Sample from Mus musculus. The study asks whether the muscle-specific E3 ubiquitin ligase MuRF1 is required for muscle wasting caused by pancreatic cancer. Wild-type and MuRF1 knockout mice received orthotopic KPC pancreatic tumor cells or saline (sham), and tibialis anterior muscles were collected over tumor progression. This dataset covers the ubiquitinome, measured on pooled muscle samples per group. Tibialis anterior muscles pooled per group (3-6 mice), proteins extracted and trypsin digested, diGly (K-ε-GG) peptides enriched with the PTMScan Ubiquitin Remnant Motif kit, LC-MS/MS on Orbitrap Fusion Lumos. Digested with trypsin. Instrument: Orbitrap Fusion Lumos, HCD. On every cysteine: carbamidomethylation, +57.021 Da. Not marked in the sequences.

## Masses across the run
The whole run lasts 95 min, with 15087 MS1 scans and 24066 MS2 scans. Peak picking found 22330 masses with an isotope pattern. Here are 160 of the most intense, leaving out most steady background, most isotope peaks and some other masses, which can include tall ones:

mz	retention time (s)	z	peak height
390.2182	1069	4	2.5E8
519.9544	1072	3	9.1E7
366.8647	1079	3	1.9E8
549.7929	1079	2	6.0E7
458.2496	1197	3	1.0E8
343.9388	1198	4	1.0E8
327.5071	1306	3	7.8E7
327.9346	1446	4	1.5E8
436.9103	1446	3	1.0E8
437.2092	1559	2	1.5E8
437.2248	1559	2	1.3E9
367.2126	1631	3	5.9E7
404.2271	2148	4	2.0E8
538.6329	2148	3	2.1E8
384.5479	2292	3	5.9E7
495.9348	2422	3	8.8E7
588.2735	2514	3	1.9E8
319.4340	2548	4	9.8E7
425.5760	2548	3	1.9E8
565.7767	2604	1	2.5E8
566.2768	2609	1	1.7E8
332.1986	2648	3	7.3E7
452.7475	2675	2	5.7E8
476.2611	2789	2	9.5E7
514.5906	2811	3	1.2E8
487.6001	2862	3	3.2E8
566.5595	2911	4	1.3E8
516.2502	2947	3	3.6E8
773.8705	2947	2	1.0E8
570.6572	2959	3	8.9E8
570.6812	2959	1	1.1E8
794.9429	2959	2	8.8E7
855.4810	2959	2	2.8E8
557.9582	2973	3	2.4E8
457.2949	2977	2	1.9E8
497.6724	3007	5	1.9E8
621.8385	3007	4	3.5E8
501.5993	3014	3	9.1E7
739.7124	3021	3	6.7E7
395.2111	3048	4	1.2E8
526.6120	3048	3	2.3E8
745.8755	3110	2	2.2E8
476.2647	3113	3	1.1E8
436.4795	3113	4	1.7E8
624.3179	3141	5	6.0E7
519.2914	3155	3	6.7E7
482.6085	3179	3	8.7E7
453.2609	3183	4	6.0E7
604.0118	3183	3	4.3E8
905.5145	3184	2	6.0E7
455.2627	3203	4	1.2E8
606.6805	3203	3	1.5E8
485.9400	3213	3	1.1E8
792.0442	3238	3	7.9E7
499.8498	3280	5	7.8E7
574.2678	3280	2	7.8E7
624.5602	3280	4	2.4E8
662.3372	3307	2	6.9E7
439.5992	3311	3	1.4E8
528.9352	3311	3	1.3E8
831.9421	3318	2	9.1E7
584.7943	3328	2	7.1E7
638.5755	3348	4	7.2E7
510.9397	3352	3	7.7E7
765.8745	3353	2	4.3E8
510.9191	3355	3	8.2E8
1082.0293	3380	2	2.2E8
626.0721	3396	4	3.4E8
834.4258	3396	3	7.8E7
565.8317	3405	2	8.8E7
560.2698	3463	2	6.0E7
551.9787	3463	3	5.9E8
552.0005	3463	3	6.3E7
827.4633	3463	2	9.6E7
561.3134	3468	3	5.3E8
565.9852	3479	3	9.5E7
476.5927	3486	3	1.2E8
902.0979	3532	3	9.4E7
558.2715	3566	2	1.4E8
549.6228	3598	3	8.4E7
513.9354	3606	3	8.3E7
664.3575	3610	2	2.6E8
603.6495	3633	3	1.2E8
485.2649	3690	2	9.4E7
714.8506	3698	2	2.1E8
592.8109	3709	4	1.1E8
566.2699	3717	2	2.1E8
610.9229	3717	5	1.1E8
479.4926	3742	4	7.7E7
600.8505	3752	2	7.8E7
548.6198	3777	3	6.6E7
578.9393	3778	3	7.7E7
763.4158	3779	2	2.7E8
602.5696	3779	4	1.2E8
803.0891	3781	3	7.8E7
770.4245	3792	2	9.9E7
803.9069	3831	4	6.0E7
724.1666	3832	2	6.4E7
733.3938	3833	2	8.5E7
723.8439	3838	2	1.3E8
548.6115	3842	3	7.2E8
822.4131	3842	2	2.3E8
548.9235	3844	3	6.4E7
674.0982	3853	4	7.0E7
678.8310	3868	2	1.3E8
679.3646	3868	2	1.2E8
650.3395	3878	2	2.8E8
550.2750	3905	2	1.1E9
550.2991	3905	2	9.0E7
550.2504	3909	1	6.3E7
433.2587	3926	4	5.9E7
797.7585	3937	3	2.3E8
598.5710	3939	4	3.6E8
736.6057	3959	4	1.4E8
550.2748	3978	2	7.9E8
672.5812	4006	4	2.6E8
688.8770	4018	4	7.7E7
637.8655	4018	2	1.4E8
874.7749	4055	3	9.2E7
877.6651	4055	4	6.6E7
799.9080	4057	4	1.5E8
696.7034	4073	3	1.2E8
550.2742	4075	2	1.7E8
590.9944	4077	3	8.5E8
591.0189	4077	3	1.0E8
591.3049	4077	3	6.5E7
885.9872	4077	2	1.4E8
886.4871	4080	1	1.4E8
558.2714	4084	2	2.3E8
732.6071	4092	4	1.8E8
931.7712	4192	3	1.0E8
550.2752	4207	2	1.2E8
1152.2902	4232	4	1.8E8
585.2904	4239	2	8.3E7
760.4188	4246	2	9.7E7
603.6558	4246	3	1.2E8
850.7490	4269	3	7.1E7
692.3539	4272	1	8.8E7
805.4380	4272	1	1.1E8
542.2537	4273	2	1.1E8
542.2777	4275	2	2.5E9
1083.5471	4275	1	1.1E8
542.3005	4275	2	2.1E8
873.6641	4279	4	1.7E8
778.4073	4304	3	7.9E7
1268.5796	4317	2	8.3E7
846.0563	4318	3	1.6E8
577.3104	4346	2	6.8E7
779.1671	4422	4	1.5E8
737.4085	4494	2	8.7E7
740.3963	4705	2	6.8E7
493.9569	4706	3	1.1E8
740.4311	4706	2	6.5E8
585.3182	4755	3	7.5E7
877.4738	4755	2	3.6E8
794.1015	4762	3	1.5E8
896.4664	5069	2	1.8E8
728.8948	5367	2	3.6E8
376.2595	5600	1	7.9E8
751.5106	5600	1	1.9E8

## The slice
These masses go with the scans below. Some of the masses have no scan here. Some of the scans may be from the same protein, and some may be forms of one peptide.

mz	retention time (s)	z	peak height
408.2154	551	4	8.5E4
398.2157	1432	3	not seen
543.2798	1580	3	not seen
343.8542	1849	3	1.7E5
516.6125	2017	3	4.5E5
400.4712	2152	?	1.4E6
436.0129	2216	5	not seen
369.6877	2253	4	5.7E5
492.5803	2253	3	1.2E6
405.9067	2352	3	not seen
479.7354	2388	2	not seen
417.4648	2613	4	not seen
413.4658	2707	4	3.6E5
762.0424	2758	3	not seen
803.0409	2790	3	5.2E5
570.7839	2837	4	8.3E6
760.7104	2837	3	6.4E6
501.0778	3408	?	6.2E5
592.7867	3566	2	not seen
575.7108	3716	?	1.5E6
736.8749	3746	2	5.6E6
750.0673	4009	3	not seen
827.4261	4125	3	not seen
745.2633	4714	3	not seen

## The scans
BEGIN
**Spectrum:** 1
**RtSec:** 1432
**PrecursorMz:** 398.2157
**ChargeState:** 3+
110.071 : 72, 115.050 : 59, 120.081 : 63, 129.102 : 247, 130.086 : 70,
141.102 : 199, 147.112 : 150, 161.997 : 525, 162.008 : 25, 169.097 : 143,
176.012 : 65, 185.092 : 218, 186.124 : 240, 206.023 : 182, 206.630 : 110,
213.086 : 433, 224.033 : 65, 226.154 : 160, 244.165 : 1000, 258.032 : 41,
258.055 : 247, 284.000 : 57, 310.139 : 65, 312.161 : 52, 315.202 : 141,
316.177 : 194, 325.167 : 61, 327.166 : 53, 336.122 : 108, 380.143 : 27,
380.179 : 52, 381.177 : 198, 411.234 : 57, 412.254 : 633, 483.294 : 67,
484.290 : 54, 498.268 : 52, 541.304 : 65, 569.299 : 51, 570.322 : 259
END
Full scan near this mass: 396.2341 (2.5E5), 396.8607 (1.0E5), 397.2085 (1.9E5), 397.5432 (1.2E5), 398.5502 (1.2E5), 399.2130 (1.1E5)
Ion assignments: 147.112 y1; 244.165 y2; 315.202 y3; 412.254 y4; 206.630 y4^2; 483.294 y5; 570.322 y6; 213.086 b2; 310.139 b3; 381.177 b4; 312.161 b5^2; 129.102 y1-H2O; 130.086 y1-NH3; 226.154 y2-H2O; 185.092 a2; 141.102 internal-PA-CO; 169.097 internal-PA; 327.166 internal-SAPA; 411.234 internal-PAK[+114.0429]; 498.268 internal-PAK[+114.0429]S; 569.299 internal-PAK[+114.0429]SA
Matches:
* PDPAK[+114.0429]SAPAPK, confident, 99%

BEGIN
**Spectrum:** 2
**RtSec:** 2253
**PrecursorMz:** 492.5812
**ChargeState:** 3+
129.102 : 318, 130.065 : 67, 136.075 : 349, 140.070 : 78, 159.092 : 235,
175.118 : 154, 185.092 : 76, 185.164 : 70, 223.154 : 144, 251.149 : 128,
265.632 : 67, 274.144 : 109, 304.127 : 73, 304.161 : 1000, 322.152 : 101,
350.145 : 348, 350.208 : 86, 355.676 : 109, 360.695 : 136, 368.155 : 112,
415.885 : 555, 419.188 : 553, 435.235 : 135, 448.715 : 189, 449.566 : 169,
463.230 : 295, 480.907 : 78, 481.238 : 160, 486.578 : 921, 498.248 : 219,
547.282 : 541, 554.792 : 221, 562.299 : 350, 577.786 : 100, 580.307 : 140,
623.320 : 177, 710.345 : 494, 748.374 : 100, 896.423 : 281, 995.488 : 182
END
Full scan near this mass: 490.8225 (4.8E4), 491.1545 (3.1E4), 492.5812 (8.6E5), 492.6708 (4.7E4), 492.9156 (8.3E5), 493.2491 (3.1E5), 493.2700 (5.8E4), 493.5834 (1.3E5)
Ion assignments: 175.118 y1; 304.161 y2; 419.188 y3; 547.282 y4; 274.144 y4^2; 710.345 y5; 355.676 y5^2; 896.423 y6; 448.715 y6^2; 995.488 y7; 498.248 y7^2; 554.792 y8^2; 623.320 y9^2; 415.885 y9^3; 449.566 y10^3; 368.155 b3; 481.238 b4; 580.307 b5; 265.632 y4-NH3^2; 350.145 b3-H2O; 463.230 b4-H2O; 562.299 b5-H2O; 748.374 b6-H2O; 577.786 b9-H2O^2; 486.578 precursor-H2O^3; 223.154 internal-HI-CO; 251.149 internal-HI; 136.075 Y immonium; 159.092 W immonium
Matches:
* ETHIVWYKDER, confident, 99%

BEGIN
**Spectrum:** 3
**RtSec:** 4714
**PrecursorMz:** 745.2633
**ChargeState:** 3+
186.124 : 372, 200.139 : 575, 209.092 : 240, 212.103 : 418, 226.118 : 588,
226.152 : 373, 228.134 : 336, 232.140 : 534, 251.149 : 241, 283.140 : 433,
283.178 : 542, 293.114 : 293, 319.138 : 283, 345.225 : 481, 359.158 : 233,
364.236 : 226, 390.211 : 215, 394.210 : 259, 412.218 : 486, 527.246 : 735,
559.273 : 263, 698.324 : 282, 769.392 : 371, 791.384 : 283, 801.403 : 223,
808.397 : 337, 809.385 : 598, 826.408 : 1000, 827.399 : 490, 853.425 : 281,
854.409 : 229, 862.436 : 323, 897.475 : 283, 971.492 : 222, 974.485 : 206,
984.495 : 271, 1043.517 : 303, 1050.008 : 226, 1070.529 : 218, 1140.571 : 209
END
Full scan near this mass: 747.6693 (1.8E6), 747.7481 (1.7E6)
Ion assignments: no assignments
Matches: no peptide assigned

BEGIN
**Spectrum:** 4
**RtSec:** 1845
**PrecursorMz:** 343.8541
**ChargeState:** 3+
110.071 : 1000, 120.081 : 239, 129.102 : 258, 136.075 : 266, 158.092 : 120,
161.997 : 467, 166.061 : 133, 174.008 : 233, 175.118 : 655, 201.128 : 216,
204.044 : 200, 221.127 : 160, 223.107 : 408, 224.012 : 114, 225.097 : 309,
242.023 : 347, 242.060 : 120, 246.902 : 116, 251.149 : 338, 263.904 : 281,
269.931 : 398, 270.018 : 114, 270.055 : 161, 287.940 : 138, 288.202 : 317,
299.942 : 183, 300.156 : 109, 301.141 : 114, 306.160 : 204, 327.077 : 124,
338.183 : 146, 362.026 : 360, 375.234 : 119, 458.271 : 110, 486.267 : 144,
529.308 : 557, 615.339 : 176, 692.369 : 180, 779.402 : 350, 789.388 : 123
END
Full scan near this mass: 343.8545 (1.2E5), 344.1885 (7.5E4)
Ion assignments: 175.118 y1; 288.202 y2; 375.234 y3; 458.271 y4; 529.308 y5; 692.369 y6; 779.402 y7; 306.160 y8^3; 251.149 b2; 338.183 b3; 158.092 y1-NH3; 221.127 y4-NH3^2; 225.097 internal-HS; 110.071 H immonium; 136.075 Y immonium
Matches:
* LHSYAT[-18.0106]SIR, fairly confident, 85%
* other, doubtful, 15%

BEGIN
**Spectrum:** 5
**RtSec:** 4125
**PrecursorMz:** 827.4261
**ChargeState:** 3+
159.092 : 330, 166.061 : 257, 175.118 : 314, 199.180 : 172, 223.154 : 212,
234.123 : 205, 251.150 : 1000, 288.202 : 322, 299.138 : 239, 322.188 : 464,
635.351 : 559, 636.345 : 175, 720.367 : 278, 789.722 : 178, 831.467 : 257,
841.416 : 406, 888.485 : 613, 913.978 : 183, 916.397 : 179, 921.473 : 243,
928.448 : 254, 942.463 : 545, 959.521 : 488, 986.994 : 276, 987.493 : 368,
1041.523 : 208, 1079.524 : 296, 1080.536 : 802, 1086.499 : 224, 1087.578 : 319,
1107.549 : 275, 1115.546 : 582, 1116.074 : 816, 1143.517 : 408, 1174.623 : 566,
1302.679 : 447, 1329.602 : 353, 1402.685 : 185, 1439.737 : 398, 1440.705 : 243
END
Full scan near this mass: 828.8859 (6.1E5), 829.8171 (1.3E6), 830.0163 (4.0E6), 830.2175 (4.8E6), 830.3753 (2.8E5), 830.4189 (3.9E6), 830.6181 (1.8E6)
Ion assignments: 175.118 y1; 635.351 y5; 831.467 y7; 888.485 y8; 959.521 y9; 1087.578 y10; 1174.623 y11; 1302.679 y12; 1439.737 y13; 720.367 y13^2; 986.994 y17^2; 1115.546 y19^2; 789.722 y20^3; 251.150 b2; 322.188 b3; 928.448 b7; 1041.523 b8; 223.154 a2; 159.092 W immonium; 987.493 y17^2 isotope
Matches:
* LHAWFSWLHQSQAGPVPLSYR, confident, 99%

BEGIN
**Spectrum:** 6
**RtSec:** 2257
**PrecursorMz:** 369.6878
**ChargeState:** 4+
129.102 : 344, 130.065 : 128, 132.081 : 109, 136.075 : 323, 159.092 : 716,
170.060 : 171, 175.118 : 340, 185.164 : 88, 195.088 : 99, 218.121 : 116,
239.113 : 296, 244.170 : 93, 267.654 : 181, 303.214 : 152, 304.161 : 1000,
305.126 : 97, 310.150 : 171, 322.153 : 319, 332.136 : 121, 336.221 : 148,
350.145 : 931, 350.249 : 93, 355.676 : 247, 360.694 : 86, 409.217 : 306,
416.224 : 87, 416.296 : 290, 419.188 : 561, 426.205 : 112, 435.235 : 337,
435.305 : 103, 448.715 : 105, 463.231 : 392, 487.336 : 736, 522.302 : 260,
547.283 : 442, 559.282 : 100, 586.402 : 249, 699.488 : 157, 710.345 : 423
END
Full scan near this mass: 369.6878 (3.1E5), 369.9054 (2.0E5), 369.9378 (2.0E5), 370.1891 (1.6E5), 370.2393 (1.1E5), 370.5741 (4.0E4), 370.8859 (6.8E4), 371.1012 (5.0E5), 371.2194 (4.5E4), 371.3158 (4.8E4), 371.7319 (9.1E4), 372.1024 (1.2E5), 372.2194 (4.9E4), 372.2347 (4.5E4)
Same neutral mass as scan 2, at another charge and at about the same time. The peaks in common include that scan's y1, y2, y3, y4, y5, y5^2 and y6^2.
Ion assignments: 175.118 y1; 304.161 y2; 419.188 y3; 547.283 y4; 710.345 y5; 355.676 y5^2; 448.715 y6^2; 350.145 b3-H2O; 463.231 b4-H2O; 239.113 internal-TH; 136.075 Y immonium; 159.092 W immonium
Matches:
* ETHIVWYKDER, confident, 99%

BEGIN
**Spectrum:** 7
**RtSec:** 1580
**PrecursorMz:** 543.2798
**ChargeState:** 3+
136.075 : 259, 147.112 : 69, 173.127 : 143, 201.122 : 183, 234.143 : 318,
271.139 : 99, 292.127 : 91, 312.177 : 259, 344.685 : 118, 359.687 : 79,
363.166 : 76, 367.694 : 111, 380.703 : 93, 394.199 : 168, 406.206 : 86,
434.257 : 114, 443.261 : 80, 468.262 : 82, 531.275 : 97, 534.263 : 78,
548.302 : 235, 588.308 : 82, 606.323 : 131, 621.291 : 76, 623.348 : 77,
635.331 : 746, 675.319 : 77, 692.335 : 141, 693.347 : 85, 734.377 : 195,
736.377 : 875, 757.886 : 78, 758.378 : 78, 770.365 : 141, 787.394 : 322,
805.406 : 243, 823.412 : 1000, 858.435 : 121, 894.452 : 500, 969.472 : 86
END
Ion assignments: 147.112 y1; 234.143 y2; 434.257 y4; 548.302 y5; 635.331 y6; 736.377 y7; 823.412 y8; 894.452 y9; 757.886 y13^2; 201.122 b2; 443.261 b3; 606.323 b4; 734.377 b5; 367.694 b5^2; 805.406 b6; 531.275 y5-NH3; 359.687 y7-H2O^2; 588.308 b4-H2O; 173.127 a2; 292.127 internal-YQ; 363.166 internal-YQA; 406.206 internal-K[+114.0429]Y; 534.263 internal-K[+114.0429]YQ; 136.075 Y immonium
Matches:
* LSK[+114.0429]YQASTSNTVSK, confident, 99%

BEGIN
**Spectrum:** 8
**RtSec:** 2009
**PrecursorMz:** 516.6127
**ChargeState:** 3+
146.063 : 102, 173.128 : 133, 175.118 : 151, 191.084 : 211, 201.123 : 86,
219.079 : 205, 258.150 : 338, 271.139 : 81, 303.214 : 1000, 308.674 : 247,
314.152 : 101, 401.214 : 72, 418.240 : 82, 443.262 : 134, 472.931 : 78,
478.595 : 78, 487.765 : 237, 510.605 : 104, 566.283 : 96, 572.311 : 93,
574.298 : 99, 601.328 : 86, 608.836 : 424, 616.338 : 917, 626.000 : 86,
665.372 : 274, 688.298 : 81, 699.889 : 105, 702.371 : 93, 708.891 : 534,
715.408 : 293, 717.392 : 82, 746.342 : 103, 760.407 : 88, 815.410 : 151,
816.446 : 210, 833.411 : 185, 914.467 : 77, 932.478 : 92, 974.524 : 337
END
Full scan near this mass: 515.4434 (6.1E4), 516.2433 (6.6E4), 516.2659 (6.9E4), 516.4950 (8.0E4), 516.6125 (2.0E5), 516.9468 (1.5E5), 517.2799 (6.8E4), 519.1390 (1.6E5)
Ion assignments: 175.118 y1; 303.214 y2; 418.240 y3; 258.150 y4^2; 616.338 y5; 308.674 y5^2; 715.408 y6; 816.446 y7; 974.524 y9; 487.765 y9^2; 608.836 y10^2; 665.372 y11^2; 708.891 y12^2; 472.931 y12^3; 219.079 b2; 574.298 b4; 833.411 b7; 932.478 b8; 401.214 y3-NH3; 699.889 y12-H2O^2; 314.152 b3-H2O; 815.410 b7-H2O; 914.467 b8-H2O; 191.084 a2; 510.605 precursor-H2O^3; 173.128 internal-SL-CO; 201.123 internal-SL; 443.262 internal-SLK[+114.0429]
Matches:
* MSLK[+114.0429]GTTVTPDKR, confident, 99%

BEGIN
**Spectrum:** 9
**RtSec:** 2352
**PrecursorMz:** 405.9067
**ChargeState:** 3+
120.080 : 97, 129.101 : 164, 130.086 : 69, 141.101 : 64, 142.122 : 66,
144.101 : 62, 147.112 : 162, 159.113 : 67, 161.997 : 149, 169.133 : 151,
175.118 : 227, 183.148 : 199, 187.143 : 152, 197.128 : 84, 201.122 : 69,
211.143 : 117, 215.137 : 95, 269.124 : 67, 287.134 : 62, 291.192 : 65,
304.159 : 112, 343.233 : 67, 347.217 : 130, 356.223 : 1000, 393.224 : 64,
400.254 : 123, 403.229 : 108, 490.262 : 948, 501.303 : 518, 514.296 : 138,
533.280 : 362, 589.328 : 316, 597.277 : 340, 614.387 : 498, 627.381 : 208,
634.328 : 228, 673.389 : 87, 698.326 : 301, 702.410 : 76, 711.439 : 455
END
Ion assignments: 175.118 y1; 304.159 y2; 403.229 y3; 490.262 y4; 589.328 y5; 702.410 y6; 514.296 b4; 627.381 b5; 287.134 y2-NH3
Matches:
* LGTK[+114.0429]IVSVER, confident, 98%

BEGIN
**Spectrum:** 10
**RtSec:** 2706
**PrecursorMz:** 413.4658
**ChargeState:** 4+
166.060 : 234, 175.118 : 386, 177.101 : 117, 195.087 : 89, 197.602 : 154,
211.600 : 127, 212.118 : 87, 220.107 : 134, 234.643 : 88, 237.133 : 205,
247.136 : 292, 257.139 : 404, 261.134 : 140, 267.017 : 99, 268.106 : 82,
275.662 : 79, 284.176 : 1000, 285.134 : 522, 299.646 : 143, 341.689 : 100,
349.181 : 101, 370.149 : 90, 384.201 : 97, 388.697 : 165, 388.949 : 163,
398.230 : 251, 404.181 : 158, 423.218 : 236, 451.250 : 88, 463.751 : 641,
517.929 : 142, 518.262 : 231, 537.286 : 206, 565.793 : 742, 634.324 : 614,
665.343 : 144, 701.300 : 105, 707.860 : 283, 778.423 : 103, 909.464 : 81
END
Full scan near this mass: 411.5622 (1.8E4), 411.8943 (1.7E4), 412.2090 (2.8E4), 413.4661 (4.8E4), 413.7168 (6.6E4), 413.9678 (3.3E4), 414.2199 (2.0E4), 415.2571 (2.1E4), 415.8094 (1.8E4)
Ion assignments: 175.118 y1; 234.643 y3^2; 284.176 y4^2; 341.689 y5^2; 398.230 y6^2; 463.751 y7^2; 537.286 y8^2; 565.793 y9^2; 634.324 y10^2; 423.218 y10^3; 707.860 y11^2; 517.929 y12^3; 388.697 y12^4; 237.133 b2; 384.201 b3; 261.134 b4^2; 451.250 y3-NH3; 275.662 y4-NH3^2; 665.343 y5-NH3; 778.423 y6-NH3; 909.464 y7-NH3; 195.087 internal-HG; 257.139 internal-HF-CO; 285.134 internal-HF; 388.949 y12^4 isotope; 518.262 y12^3 isotope
Matches:
* VHFHGFMLDVHRR, confident, 99%

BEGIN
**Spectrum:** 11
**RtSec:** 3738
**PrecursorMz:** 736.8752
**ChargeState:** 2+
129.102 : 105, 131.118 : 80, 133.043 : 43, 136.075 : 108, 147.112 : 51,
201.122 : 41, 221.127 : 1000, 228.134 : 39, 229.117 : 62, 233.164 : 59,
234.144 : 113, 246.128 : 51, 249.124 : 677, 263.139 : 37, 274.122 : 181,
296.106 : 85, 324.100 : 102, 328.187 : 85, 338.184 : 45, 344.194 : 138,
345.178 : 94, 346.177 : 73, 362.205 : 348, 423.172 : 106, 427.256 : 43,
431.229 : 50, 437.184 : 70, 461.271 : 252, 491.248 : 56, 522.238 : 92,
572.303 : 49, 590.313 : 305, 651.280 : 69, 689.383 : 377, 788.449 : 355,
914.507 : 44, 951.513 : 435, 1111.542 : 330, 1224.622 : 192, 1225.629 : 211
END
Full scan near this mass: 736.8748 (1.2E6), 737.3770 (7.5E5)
Ion assignments: 147.112 y1; 234.144 y2; 461.271 y4; 590.313 y5; 689.383 y6; 788.449 y7; 951.513 y8; 1224.622 y10; 249.124 b2; 362.205 b3; 522.238 b4; 1111.542 b9; 129.102 y1-H2O; 345.178 y3-NH3; 572.303 y5-H2O; 344.194 b3-H2O; 221.127 a2; 201.122 internal-VE-CO; 228.134 internal-VQ; 229.117 internal-VE; 246.128 internal-LC-CO; 263.139 internal-YV; 274.122 internal-LC; 296.106 internal-CY-CO; 324.100 internal-CY; 328.187 internal-VVE; 423.172 internal-CYV; 427.256 internal-VVEV; 437.184 internal-LCY; 491.248 internal-YVVE; 133.043 C(cam) immonium; 136.075 Y immonium; 1225.629 y10 isotope
Matches:
* TFLCYVVEVQSK, confident, 99%

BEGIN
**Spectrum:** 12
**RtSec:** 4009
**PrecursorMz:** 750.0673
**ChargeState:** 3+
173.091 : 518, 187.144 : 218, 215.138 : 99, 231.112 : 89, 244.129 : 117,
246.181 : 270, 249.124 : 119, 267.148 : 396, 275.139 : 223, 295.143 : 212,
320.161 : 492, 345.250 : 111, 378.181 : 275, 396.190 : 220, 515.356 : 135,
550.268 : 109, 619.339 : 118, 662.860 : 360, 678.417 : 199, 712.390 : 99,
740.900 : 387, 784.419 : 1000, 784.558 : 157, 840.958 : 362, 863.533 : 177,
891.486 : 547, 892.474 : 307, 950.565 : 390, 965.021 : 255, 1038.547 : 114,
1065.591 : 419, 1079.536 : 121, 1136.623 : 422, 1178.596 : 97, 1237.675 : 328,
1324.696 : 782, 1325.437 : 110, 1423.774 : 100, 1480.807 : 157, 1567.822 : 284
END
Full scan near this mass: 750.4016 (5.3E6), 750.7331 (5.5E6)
Ion assignments: 246.181 y2; 345.250 y3; 515.356 y5; 678.417 y6; 863.533 y8; 950.565 y9; 1065.591 y10; 1136.623 y11; 1237.675 y12; 619.339 y12^2; 1324.696 y13; 662.860 y13^2; 1423.774 y14; 712.390 y14^2; 1480.807 y15; 740.900 y15^2; 1567.822 y16; 784.419 y16^2; 840.958 y17^2; 891.486 y18^2; 965.021 y19^2; 1038.547 y20^2; 173.091 b2; 320.161 b3; 550.268 b5-H2O; 187.144 internal-TI-CO; 215.138 internal-TI; 231.112 internal-FT-H2O; 244.129 internal-SGV; 249.124 internal-FT; 267.148 internal-FF-CO; 295.143 internal-FF; 378.181 internal-FFT-H2O; 396.190 internal-FFT
Matches:
* TAFFTISGVSTADSGKYGLVVK, confident, 99%

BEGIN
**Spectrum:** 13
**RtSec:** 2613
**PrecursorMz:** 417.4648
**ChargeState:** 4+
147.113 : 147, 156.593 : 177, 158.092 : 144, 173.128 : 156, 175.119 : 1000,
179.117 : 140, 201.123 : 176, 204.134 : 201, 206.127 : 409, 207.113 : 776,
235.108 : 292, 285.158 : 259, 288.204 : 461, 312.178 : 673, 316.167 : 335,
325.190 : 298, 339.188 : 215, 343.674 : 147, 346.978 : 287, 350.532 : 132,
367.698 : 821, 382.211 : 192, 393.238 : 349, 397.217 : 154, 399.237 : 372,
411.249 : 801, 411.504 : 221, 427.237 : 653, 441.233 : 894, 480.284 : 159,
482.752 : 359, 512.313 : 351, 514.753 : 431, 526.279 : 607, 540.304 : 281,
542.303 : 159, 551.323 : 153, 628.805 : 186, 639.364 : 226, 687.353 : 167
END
Ion assignments: 175.119 y1; 312.178 y2; 156.593 y2^2; 411.249 y3; 206.127 y3^2; 526.279 y4; 639.364 y5; 393.238 b3; 540.304 b4; 339.188 b5^2; 367.698 b6^2; 441.233 b7^2; 514.753 b8^2; 628.805 b10^2; 158.092 y1-NH3; 512.313 a4
Matches:
* RVHFHGFM[+15.9949]LDVHR, confident, 99%

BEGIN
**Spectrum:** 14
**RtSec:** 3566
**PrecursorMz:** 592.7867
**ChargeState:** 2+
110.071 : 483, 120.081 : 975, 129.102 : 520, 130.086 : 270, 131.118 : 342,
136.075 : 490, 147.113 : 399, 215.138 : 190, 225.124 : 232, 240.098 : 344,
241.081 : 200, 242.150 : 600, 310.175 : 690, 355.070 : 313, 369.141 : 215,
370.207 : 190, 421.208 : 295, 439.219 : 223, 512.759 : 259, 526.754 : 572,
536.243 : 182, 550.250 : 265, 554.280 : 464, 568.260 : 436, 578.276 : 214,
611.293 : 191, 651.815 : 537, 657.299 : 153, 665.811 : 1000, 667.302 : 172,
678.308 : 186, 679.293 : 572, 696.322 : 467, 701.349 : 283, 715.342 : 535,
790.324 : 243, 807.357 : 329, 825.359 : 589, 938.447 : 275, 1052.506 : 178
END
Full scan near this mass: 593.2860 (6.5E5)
Ion assignments: no assignments
Matches: not identified

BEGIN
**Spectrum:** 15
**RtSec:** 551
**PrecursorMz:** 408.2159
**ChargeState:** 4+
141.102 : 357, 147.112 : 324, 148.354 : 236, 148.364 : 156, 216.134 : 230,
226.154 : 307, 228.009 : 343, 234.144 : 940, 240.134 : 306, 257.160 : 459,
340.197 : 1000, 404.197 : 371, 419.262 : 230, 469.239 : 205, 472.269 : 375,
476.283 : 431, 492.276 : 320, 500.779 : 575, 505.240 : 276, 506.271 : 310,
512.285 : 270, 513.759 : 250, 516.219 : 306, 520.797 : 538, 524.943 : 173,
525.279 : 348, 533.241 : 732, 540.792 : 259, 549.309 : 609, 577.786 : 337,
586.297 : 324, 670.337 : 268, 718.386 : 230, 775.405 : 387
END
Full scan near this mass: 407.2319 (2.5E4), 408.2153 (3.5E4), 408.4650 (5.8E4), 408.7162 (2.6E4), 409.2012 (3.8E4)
Ion assignments: 147.112 y1; 234.144 y2; 476.283 y3; 718.386 y5; 240.134 y5^3; 775.405 y6; 500.779 y8^2; 549.309 y9^2; 257.160 b3; 404.197 b4; 533.241 b5; 513.759 b10^2; 577.786 b11^2; 216.134 y2-H2O; 492.276 y8-NH3^2; 540.792 y9-NH3^2; 340.197 b4-CH4SO; 469.239 b5-CH4SO; 516.219 b5-NH3; 505.240 b10-NH3^2; 226.154 internal-PK; 525.279 internal-PKGNQ
Matches:
* KGAM[+15.9949]EPPKGNQK[+114.0429]SK, confident, 99%

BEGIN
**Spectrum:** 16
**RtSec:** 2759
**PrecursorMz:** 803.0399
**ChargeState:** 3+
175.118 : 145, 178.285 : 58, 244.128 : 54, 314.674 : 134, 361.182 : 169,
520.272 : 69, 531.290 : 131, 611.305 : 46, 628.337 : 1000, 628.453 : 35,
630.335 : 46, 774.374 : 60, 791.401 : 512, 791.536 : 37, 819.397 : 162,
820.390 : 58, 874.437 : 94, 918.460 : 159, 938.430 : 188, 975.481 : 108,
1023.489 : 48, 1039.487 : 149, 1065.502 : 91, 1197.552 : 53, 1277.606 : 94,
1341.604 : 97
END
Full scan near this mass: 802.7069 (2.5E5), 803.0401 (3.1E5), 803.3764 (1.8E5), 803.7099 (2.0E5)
Ion assignments: no assignments
Matches: no reliable match
A peptide near this m/z would explain some peaks: KDLYANNVM[+15.9949]SGGTTM[+15.9949]YPGIADR, charge 3, m/z 802.71; its peaks: 175.118 y1; 244.128 b2; 361.182 y3; 531.290 y5; 628.337 y6; 791.401 y7; 819.397 b7; 1039.487 y9; 1065.502 b9; 1197.552 y11; 1341.604 y13

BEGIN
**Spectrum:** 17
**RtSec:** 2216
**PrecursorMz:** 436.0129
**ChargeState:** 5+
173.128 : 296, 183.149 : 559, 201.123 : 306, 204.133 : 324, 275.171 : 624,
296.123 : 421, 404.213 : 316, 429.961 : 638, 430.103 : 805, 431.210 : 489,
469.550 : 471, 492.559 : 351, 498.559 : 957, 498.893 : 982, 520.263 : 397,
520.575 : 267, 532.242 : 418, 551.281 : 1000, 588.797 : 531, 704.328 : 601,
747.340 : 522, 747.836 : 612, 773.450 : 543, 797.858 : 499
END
Ion assignments: 204.133 y2; 275.171 y3; 404.213 y4; 551.281 y5; 520.263 y9^2; 588.797 y10^2; 431.210 y11^3; 469.550 y12^3; 747.340 y13^2; 498.559 y13^3; 797.858 y14^2; 532.242 y14^3; 173.128 internal-SL-CO; 201.123 internal-SL; 498.893 y13^3 isotope; 747.836 y13^2 isotope
Matches:
* NEKPLTSDDHCSLKFEAGK, confident, 99%

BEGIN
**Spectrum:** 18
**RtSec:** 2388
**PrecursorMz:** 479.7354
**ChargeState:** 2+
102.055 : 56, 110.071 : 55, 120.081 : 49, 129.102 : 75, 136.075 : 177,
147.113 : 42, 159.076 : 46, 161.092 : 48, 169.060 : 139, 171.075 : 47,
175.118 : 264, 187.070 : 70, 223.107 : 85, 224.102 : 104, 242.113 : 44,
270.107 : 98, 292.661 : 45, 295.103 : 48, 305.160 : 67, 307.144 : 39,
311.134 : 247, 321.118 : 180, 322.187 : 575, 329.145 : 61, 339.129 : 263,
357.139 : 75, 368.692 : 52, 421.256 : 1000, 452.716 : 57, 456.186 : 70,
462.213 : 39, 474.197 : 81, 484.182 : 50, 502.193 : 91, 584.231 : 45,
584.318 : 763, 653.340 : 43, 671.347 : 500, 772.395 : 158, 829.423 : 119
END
Ion assignments: 175.118 y1; 322.187 y2; 421.256 y3; 584.318 y4; 292.661 y4^2; 671.347 y5; 772.395 y6; 829.423 y7; 187.070 b2; 305.160 y2-NH3; 653.340 y5-H2O; 169.060 b2-H2O; 270.107 b3-H2O; 357.139 b4-H2O; 102.055 a1; 159.076 a2; 120.081 F immonium; 136.075 Y immonium
Matches:
* EGTSYVFR, confident, 99%

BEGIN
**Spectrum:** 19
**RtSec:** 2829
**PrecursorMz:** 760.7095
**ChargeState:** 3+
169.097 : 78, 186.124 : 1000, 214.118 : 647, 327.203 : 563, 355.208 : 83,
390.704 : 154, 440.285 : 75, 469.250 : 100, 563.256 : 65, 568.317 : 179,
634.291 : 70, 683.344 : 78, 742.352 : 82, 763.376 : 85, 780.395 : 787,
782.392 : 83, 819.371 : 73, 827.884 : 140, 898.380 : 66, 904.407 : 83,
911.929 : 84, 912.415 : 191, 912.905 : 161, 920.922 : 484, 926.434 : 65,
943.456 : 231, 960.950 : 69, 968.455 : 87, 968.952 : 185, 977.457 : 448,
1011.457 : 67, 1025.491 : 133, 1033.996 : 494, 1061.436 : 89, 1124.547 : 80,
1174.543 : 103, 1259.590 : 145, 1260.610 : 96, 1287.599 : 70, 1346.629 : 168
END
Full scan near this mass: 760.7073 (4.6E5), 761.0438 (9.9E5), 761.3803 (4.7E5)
Ion assignments: 355.208 y3; 469.250 y4; 568.317 y5; 683.344 y6; 780.395 y7; 390.704 y7^2; 943.456 y8; 1259.590 y11; 1346.629 y12; 742.352 y13^2; 827.884 y15^2; 920.922 y16^2; 977.457 y17^2; 1033.996 y18^2; 214.118 b2; 327.203 b3; 440.285 b4; 763.376 y7-NH3; 926.434 y8-NH3; 819.371 y15-NH3^2; 911.929 y16-H2O^2; 912.415 y16-NH3^2; 968.455 y17-H2O^2; 968.952 y17-NH3^2; 1025.491 y18-NH3^2; 186.124 a2; 563.256 internal-PDVNH; 634.291 internal-PDVNHA
Matches:
* NVIIWGNHSSTQYPDVNHAK, confident, 99%

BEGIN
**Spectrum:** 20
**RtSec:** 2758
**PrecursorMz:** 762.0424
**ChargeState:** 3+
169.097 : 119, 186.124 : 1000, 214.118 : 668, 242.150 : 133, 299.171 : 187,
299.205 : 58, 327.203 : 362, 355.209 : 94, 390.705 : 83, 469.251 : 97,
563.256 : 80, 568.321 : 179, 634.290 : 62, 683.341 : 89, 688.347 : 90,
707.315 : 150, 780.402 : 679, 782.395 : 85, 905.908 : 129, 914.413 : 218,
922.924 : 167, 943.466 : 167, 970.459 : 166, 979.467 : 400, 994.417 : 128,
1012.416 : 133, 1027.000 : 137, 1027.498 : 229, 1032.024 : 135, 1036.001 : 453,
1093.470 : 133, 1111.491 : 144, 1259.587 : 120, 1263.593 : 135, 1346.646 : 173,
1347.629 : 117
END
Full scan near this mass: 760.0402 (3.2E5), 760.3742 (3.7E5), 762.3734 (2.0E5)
Compared with scan 19, the neutral mass is about 4.00 Da heavier. Recurring here: that scan's y4, y5, y6, y7, y7^2, y8, y11 and y12. Moved by the same mass, divided by the ion's charge: scan 19's y16^2 to 922.924, y17^2 to 979.467, y18^2 to 1036.001.
Ion assignments: 355.209 y3; 469.251 y4; 568.321 y5; 683.341 y6; 780.402 y7; 390.705 y7^2; 943.466 y8; 1259.587 y11; 1346.646 y12; 922.924 y16^2; 979.467 y17^2; 1036.001 y18^2; 214.118 b2; 327.203 b3; 914.413 y16-NH3^2; 970.459 y17-H2O^2; 1027.000 y18-H2O^2; 1027.498 y18-NH3^2; 186.124 a2; 299.205 a3; 563.256 internal-PDVNH
Matches:
* NVIIW[+3.9949]GNHSSTQYPDVNHAK, fairly confident, 85%
* other, doubtful, 15%

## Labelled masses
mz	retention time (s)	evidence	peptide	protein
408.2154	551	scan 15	KGAM[+15.9949]EPPKGNQK[+114.0429]SK	Myom1
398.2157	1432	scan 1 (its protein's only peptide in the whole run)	PDPAK[+114.0429]SAPAPK	H2bc18 (rests on one peptide)
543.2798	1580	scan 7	LSK[+114.0429]YQASTSNTVSK	Cavin2
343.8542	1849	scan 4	LHSYAT[-18.0106]SIR	Idh3g
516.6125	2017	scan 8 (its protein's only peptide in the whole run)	MSLK[+114.0429]GTTVTPDKR	Adrm1 (rests on one peptide)
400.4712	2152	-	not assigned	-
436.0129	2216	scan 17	NEKPLTSDDHCSLKFEAGK	Myom1
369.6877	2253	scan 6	ETHIVWYKDER	Myom1
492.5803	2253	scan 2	ETHIVWYKDER	Myom1
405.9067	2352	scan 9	LGTK[+114.0429]IVSVER	Cavin2
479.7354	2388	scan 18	EGTSYVFR	Myom1
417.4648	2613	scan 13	RVHFHGFM[+15.9949]LDVHR	Afg1l
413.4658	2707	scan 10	VHFHGFMLDVHRR	Afg1l
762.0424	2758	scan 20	NVIIW[+3.9949]GNHSSTQYPDVNHAK	Mdh1
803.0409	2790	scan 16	not assigned	-
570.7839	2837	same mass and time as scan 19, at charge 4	NVIIWGNHSSTQYPDVNHAK	Mdh1
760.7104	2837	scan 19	NVIIWGNHSSTQYPDVNHAK	Mdh1
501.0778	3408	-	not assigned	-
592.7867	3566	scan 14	not assigned	-
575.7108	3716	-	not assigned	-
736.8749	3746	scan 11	TFLCYVVEVQSK	Apobec2
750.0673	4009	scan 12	TAFFTISGVSTADSGKYGLVVK	Myom1
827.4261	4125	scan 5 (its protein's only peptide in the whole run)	LHAWFSWLHQSQAGPVPLSYR	Mogs (rests on one peptide)
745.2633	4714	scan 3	not assigned	-

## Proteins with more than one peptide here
- Scans 2, 6, 12, 15, 17 and 18: 5 peptides of Myomesin-1 (Myom1, Q62234). These scans cover residues 1089-1096, 1368-1378, 1591-1631 and 1654-1667 of its 1667 residues.
- Scans 7 and 9: 2 peptides of Caveolae-associated protein 2 (Cavin2, Q63918). These scans cover residues 100-113 and 258-267 of its 418 residues.
- Scans 10 and 13: 2 peptides of AFG1-like ATPase (Afg1l, Q3V384). These scans cover residues 160-173 of its 480 residues.